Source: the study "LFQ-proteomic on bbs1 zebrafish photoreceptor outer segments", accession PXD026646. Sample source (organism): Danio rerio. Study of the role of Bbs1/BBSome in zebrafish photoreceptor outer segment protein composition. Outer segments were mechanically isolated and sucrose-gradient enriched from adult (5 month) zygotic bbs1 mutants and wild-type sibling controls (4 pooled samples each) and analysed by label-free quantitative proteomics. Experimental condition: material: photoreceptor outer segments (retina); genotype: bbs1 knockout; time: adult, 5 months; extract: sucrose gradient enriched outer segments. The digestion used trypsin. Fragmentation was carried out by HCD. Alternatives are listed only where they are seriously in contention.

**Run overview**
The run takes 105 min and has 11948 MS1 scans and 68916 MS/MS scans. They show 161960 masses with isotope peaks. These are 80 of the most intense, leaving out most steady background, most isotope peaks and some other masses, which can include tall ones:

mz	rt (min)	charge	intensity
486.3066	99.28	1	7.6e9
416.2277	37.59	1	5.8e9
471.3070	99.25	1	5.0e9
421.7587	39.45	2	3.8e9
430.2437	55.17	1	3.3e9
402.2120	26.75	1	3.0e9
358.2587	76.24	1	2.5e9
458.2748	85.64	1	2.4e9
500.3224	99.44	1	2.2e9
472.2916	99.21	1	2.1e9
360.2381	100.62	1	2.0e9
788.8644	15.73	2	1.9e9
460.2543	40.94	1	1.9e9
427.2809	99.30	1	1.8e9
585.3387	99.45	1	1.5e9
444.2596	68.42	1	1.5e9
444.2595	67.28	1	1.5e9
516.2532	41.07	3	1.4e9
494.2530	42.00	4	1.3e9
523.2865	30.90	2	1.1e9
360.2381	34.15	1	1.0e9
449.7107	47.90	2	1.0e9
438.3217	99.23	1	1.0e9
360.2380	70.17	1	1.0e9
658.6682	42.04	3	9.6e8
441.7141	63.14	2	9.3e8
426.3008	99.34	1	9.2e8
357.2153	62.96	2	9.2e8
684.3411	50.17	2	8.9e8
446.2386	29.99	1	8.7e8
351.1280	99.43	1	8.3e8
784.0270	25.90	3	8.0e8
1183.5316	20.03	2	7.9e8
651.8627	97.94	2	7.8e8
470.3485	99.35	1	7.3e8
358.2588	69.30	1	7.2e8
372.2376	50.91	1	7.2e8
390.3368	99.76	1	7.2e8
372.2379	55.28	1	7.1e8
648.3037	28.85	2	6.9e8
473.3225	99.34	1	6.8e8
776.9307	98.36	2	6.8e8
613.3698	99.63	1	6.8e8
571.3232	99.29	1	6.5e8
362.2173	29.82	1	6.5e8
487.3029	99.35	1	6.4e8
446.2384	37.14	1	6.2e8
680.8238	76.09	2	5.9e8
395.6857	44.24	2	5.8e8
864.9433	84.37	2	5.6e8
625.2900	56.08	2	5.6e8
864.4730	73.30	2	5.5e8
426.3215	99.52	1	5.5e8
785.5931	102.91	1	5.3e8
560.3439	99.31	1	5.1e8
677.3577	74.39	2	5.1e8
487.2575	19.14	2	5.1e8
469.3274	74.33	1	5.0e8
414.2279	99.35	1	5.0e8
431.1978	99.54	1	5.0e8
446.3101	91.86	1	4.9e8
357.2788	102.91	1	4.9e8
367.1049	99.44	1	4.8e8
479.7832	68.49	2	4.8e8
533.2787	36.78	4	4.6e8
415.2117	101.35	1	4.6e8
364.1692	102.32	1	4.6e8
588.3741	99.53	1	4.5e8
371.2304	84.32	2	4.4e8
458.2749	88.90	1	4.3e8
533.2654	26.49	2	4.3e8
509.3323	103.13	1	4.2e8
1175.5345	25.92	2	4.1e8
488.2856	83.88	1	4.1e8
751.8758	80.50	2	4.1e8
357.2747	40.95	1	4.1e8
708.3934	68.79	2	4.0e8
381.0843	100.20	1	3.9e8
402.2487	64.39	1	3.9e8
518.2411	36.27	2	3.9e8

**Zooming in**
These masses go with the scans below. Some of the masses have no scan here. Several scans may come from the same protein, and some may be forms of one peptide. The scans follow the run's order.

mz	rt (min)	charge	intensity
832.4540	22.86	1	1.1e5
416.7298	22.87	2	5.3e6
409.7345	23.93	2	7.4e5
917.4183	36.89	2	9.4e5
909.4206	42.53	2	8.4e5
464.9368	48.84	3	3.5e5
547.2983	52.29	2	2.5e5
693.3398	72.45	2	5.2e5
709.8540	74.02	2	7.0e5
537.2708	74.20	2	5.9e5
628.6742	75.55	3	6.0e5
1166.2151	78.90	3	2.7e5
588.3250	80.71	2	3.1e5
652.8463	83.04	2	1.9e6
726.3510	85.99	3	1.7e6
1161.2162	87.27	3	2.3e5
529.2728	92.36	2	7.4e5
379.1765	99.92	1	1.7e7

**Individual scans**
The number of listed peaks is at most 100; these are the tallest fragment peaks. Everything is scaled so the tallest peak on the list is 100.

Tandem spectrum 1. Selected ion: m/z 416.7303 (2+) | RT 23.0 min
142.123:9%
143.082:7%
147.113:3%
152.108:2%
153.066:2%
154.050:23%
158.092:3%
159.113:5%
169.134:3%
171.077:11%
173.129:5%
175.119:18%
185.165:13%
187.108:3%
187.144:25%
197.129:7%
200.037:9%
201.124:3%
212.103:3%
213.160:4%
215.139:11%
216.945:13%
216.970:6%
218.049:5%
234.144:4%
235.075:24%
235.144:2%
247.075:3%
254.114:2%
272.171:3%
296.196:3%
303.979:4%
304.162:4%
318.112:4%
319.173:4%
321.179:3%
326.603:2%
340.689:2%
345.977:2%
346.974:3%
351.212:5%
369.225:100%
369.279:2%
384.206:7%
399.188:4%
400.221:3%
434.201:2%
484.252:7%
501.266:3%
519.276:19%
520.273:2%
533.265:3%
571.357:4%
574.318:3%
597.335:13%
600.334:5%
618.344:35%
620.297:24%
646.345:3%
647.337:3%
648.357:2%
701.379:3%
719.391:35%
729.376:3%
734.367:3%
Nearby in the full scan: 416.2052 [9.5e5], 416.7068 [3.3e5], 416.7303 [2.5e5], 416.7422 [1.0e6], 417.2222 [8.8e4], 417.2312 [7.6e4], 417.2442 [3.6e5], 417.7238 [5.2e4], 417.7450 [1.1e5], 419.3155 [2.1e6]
Suggested sequence: IVSVDSGR
Confidence: 0.90
Source protein: Ras-related protein Rab-3 (rab3c, A8WHV3)
Fragment assignments:
175.12 y1
319.17 y3
434.20 y4
533.27 y5
620.30 y6
213.16 b2
158.09 y1-NH3
185.17 a2

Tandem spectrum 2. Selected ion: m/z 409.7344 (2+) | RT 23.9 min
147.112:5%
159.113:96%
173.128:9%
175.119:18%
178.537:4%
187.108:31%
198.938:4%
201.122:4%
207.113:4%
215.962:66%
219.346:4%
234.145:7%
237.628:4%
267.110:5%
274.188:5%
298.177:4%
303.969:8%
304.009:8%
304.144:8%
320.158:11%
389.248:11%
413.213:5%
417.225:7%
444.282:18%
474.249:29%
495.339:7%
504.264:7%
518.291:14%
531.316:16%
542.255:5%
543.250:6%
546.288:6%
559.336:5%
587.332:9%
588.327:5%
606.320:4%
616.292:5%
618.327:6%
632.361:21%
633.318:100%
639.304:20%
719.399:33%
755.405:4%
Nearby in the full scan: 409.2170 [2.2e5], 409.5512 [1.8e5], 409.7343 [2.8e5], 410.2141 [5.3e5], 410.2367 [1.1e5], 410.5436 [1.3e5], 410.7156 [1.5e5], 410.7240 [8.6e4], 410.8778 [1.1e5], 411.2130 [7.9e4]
Suggested sequence: VSTSPLSK
Confidence: 0.99
Source protein: Thioredoxin-related transmembrane protein 2-B (tmx2b, Q6IQC7)
Fragment assignments:
147.11 y1
234.15 y2
444.28 y4
531.32 y5
632.36 y6
719.40 y7
187.11 b2
159.11 a2
298.18 int SPL

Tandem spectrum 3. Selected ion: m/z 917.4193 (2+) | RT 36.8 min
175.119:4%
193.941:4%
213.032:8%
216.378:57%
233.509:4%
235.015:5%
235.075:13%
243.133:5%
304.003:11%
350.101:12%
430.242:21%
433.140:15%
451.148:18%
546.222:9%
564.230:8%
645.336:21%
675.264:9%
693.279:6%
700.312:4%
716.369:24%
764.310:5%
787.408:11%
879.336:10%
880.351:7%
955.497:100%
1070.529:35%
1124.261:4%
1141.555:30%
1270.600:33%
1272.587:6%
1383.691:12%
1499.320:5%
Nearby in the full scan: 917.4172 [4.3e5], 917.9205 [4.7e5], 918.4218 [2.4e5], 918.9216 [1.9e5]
Suggested sequence: M[+15.9949]SDTLEADPAAAGGTPSAR
Confidence: 0.99
Source protein: Ras-related protein Rab-3 (rab3c, A8WHV3)
Fragment assignments:
175.12 y1
430.24 y4
645.34 y7
716.37 y8
787.41 y9
955.50 y11
1070.53 y12
1141.56 y13
1270.60 y14
1383.69 y15
235.08 b2
350.10 b3
451.15 b4
564.23 b5
693.28 b6
764.31 b7
879.34 b8
433.14 b4-H2O
546.22 b5-H2O
675.26 b6-H2O
700.31 b7-CH4SO
243.13 int LE

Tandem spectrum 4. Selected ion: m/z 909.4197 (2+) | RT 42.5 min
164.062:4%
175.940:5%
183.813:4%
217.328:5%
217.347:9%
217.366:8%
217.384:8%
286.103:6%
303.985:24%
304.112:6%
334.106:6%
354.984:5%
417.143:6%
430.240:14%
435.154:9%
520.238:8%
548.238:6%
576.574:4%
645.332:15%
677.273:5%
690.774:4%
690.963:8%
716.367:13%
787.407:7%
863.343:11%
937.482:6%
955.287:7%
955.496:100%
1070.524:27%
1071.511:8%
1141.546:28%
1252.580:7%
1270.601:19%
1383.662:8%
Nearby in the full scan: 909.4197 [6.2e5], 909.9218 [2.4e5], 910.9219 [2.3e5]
Against scan 3, the neutral mass is about 16.00 Da lighter. Recurring here: that scan's y4, y7, y8, y9, y11, y12 and y14. Moved by the same mass: that scan's b3 to 334.11, b4 to 435.15, b5 to 548.24, b6 to 677.27, b8 to 863.34.
Suggested sequence: MSDTLEADPAAAGGTPSAR
Confidence: 0.99
Source protein: Ras-related protein Rab-3 (rab3c, A8WHV3)
Fragment assignments:
430.24 y4
645.33 y7
716.37 y8
787.41 y9
955.50 y11
1070.52 y12
1270.60 y14
334.11 b3
435.15 b4
548.24 b5
677.27 b6
863.34 b8
937.48 y11-H2O
1252.58 y14-H2O
417.14 b4-H2O
286.10 int SDT-H2O
304.11 int SDT

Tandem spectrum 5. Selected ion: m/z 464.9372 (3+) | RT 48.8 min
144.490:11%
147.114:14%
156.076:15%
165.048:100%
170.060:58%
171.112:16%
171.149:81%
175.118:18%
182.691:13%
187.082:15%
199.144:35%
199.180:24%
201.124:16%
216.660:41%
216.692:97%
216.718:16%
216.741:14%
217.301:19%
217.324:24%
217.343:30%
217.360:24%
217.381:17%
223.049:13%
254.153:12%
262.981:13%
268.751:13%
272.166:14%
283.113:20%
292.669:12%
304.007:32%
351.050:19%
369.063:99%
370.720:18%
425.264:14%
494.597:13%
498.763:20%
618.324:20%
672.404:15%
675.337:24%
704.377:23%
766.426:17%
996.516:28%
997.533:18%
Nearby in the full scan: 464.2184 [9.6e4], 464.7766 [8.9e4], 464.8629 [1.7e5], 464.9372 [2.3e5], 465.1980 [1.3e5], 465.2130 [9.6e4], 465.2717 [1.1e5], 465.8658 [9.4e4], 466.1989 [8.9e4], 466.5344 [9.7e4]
Suggested sequence: VVVVTENNIIHR
Confidence: 0.90
Source protein: Serine/threonine-protein phosphatase CPPED1 (cpped1, Q5U3W0)
Fragment assignments:
175.12 y1
425.26 y3
766.43 y6
996.52 y8
498.76 y8^2
199.14 b2
171.15 a2

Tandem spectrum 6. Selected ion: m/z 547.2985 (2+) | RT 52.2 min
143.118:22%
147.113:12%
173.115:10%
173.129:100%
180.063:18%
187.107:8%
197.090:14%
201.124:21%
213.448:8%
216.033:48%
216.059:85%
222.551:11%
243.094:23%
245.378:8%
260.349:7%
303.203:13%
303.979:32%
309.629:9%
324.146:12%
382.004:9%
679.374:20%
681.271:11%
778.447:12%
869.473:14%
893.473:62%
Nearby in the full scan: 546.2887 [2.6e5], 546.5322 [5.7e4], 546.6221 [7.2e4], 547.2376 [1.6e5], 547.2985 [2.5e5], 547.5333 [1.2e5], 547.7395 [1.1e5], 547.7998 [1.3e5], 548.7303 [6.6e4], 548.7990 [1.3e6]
Suggested sequence: SIDVNYVGVK
Confidence: 0.99
Source protein: Transmembrane protein 106B (tmem106b, Q1LWC2)
Fragment assignments:
147.11 y1
303.20 y3
679.37 y6
778.45 y7
893.47 y8
201.12 b2
173.13 a2

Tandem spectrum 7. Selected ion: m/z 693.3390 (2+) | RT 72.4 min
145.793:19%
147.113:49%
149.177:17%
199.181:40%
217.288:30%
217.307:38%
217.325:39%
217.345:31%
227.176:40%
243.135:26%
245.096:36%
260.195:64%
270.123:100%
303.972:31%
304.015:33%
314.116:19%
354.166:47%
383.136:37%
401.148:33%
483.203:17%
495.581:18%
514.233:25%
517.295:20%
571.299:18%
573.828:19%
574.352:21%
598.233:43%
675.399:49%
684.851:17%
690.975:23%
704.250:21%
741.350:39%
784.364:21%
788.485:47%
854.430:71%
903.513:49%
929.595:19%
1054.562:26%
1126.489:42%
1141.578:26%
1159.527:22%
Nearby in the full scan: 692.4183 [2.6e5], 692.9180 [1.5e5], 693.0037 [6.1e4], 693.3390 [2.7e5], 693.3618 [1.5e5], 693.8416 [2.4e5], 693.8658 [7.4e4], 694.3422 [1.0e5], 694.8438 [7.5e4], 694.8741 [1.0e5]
Suggested sequence: [+42.0106]-AMSSILNHDDIK
Confidence: 0.99
Source protein: Parvalbumin 6 isoform X1 (pvalb6, A0AC58IIH2)
Fragment assignments:
147.11 y1
260.20 y2
741.35 y6
854.43 y7
1054.56 y9
1141.58 y10
571.30 y10^2
245.10 b2
1126.49 b10
314.12 b3-H2O
401.15 b4-H2O
514.23 b5-H2O

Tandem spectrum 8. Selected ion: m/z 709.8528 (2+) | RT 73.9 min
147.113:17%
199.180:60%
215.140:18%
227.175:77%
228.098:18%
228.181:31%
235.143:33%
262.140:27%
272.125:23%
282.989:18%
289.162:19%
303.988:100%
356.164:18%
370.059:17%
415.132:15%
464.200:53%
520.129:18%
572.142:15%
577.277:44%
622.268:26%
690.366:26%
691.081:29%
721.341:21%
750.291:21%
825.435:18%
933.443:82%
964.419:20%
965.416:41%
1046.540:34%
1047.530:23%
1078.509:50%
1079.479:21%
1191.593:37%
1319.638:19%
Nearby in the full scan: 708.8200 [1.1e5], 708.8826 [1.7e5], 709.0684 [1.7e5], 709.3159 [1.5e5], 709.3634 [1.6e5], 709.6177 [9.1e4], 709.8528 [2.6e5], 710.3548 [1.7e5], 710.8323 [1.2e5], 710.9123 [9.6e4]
Suggested sequence: VGDTLDQILSDDK
Confidence: 0.99
Source protein: Mitochondrial transcription rescue factor 1 (mtres1, B7ZD93)
Fragment assignments:
147.11 y1
262.14 y2
464.20 y4
577.28 y5
690.37 y6
933.44 y8
1046.54 y9
1319.64 y12
272.13 b3

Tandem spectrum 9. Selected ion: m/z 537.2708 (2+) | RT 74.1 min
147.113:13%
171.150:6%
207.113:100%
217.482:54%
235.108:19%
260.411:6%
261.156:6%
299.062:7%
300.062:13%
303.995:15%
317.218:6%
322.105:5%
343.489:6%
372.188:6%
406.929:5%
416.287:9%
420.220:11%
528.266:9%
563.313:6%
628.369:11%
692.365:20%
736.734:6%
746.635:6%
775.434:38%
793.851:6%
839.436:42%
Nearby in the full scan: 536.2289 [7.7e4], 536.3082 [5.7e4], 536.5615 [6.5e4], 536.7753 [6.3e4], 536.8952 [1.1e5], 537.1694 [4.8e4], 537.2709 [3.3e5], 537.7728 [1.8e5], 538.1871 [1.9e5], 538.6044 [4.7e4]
Suggested sequence: SFFEM[+15.9949]VGLK
Confidence: 0.99
Source protein: Parvalbumin 6 isoform X1 (pvalb6, A0AC58IIH2)
Fragment assignments:
147.11 y1
317.22 y3
416.29 y4
692.37 y6
839.44 y7
420.22 y7^2
235.11 b2
628.37 y6-CH4SO
775.43 y7-CH4SO
207.11 a2
528.27 p-H2O^2

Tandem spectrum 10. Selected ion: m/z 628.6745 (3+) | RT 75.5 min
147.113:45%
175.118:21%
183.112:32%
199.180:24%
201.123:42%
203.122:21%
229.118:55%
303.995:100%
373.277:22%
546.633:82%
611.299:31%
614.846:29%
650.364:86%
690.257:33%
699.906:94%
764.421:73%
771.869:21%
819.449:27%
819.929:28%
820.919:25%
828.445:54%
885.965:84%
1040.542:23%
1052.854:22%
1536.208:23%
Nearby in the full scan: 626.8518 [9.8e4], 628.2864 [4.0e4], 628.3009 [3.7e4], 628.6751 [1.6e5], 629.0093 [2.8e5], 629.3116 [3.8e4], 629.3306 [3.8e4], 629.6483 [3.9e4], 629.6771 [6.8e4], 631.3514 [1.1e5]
Suggested sequence: LDQEVAEVDRNIELLK
Confidence: 0.99
Source protein: Tumor susceptibility 101a (tsg101a, Q6IQ70)
Fragment assignments:
147.11 y1
373.28 y3
614.85 y10^2
650.36 y11^2
699.91 y12^2
764.42 y13^2
828.45 y14^2
885.97 y15^2
229.12 b2
819.45 y14-H2O^2
819.93 y14-NH3^2
201.12 a2

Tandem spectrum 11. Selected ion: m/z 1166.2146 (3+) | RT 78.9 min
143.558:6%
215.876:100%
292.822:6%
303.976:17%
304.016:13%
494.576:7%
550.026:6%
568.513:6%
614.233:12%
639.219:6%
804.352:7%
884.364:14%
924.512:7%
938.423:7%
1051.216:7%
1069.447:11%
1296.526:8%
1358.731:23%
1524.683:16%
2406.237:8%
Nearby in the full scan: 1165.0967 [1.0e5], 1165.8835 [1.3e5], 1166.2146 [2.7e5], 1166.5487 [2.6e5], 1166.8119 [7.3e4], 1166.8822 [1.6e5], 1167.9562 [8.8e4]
Suggested sequence: LERPSELVFSTVPEEEEPEAETISAM[+15.9949]DTESK via the M+1 peak
Confidence: 0.60
Source protein: Thioredoxin-related transmembrane protein 2-B (tmx2b, Q6IQC7), if the peptide is right
Fragment assignments:
884.36 y8
1069.45 y19^2
924.51 b8
1358.73 b12
614.23 int PEEEE

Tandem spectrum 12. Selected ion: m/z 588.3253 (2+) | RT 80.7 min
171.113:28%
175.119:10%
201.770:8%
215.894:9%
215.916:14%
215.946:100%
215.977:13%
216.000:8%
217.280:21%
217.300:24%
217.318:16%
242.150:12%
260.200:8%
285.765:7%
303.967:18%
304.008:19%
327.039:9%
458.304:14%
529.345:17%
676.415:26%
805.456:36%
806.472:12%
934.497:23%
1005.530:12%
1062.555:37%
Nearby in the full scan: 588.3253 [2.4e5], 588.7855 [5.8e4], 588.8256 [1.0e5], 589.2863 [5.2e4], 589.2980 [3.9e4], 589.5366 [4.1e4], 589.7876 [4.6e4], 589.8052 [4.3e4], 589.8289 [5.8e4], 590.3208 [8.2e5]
Suggested sequence: IGAEEFAALVR
Confidence: 0.99
Source protein: Parvalbumin 6 isoform X1 (pvalb6, A0AC58IIH2)
Fragment assignments:
175.12 y1
458.30 y4
529.35 y5
676.42 y6
805.46 y7
934.50 y8
1005.53 y9
1062.56 y10
171.11 b2
242.15 b3

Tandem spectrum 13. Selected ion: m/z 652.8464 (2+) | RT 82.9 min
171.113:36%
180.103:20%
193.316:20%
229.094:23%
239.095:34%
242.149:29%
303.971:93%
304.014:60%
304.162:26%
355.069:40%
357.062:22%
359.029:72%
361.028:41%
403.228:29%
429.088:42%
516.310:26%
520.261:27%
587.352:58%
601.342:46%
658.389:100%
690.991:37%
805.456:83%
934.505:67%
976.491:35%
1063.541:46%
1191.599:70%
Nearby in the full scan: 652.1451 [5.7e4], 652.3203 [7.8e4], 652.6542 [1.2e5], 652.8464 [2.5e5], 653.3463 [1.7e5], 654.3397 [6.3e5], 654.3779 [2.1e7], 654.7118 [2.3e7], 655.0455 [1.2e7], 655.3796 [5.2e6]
Compared with scan 12, this peptide measures about 129.04 Da heavier. Shared peaks include that scan's b2 and b3. Shifted by that mass: that scan's y1 to 304.16 (y2 here), y4 to 587.35 (y5 here), y5 to 658.39 (y6 here), y6 to 805.46 (y7 here), y7 to 934.51 (y8 here).
Suggested sequence: IGAEEFAALVRE
Confidence: 0.99
Source protein: Parvalbumin 6 isoform X1 (pvalb6, A0AC58IIH2)
Fragment assignments:
304.16 y2
403.23 y3
516.31 y4
587.35 y5
658.39 y6
805.46 y7
934.51 y8
1063.54 y9
1191.60 y11
171.11 b2
242.15 b3

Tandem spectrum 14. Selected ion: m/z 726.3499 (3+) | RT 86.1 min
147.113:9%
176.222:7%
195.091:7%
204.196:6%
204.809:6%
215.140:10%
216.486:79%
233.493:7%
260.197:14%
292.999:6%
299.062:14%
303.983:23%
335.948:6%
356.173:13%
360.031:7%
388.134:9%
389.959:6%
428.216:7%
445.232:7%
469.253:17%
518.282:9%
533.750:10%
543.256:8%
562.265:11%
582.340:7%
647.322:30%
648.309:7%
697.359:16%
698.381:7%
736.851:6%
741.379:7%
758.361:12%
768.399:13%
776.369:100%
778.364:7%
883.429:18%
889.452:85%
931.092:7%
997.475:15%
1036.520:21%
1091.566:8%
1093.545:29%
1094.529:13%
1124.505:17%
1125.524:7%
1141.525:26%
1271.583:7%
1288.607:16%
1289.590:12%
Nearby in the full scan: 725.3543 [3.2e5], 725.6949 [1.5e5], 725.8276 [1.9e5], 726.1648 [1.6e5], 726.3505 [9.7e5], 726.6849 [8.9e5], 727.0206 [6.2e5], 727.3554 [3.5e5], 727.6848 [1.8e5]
Suggested sequence: AFHLLDADNSGFIEEEELK
Confidence: 0.99
Source protein: Parvalbumin 6 isoform X1 (pvalb6, A0AC58IIH2)
Fragment assignments:
147.11 y1
260.20 y2
518.28 y4
647.32 y5
776.37 y6
889.45 y7
445.23 y7^2
1036.52 y8
1093.55 y9
356.17 b3
469.25 b4
582.34 b5
697.36 b6
768.40 b7
883.43 b8
997.48 b9
1141.53 b11
1288.61 b12
758.36 y6-H2O
533.75 b10-H2O^2
1124.51 b11-NH3
562.27 b11-H2O^2
1271.58 b12-NH3
388.13 int EEE

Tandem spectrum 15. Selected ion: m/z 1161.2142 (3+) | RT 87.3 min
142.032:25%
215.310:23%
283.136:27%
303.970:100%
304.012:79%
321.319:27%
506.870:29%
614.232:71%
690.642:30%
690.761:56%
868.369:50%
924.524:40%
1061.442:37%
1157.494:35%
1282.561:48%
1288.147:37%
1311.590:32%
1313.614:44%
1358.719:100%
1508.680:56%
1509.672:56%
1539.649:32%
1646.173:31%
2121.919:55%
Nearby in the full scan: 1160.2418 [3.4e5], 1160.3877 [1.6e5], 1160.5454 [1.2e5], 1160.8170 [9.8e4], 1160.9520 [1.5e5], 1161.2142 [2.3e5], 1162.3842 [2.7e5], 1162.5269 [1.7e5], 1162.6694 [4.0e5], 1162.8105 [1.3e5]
Suggested sequence: LERPSELVFSTVPEEEEPEAETISAMDTESK via the M+2 peak
Confidence: 0.60
Source protein: Thioredoxin-related transmembrane protein 2-B (tmx2b, Q6IQC7), if the peptide is right
Fragment assignments:
868.37 y8
1282.56 y12
1508.68 y14
2121.92 y19
1061.44 y19^2
924.52 b8
1358.72 b12
614.23 int PEEEE
1509.67 y14 isotope

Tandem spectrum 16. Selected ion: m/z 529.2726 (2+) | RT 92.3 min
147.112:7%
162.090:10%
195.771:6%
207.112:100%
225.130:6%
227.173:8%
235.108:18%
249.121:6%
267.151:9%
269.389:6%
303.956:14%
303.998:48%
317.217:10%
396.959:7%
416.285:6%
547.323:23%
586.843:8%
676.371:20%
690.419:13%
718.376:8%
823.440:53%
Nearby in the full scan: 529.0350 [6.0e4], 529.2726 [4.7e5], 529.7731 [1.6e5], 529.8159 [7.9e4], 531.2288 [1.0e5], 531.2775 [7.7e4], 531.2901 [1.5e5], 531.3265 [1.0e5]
Compared with scan 9, this peptide measures about 16.00 Da lighter. Recurring here: that scan's b2, y1, y3 and y4. Shifted by that mass: that scan's y6 to 676.37, y7 to 823.44.
Suggested sequence: SFFEMVGLK
Confidence: 0.99
Source protein: Parvalbumin 6 isoform X1 (pvalb6, A0AC58IIH2)
Fragment assignments:
147.11 y1
317.22 y3
416.29 y4
547.32 y5
676.37 y6
823.44 y7
235.11 b2
207.11 a2

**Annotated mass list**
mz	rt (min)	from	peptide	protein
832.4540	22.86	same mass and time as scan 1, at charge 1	IVSVDSGR	rab3c
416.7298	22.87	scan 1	IVSVDSGR	rab3c
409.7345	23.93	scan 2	VSTSPLSK	tmx2b
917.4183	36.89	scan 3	M[+15.9949]SDTLEADPAAAGGTPSAR	rab3c
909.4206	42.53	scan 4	MSDTLEADPAAAGGTPSAR	rab3c
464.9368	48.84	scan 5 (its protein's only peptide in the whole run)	VVVVTENNIIHR	cpped1 (rests on one peptide)
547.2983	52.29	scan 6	SIDVNYVGVK	tmem106b
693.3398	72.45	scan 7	[+42.0106]-AMSSILNHDDIK	pvalb6
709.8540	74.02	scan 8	VGDTLDQILSDDK	mtres1
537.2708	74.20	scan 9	SFFEM[+15.9949]VGLK	pvalb6
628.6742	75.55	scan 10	LDQEVAEVDRNIELLK	tsg101a
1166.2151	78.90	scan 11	LERPSELVFSTVPEEEEPEAETISAM[+15.9949]DTESK via the M+1 peak (uncertain)	tmx2b, if the peptide is right
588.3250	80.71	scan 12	IGAEEFAALVR	pvalb6
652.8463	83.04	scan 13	IGAEEFAALVRE	pvalb6
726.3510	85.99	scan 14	AFHLLDADNSGFIEEEELK	pvalb6
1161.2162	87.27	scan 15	LERPSELVFSTVPEEEEPEAETISAMDTESK via the M+2 peak (uncertain)	tmx2b, if the peptide is right
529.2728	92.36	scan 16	SFFEMVGLK	pvalb6
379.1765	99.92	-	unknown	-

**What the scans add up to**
- Scans 1, 3 and 4: 2 peptides of Ras-related protein Rab-3 (rab3c, A8WHV3). These scans cover residues 148-155 and 191-209 of its 224 residues.
- Scans 7, 9, 12, 13, 14 and 16: 5 peptides of Parvalbumin 6 isoform X1 (pvalb6, A0AC58IIH2). These scans cover residues 95-106, 122-130, 140-158 and 191-202 of its 202 residues.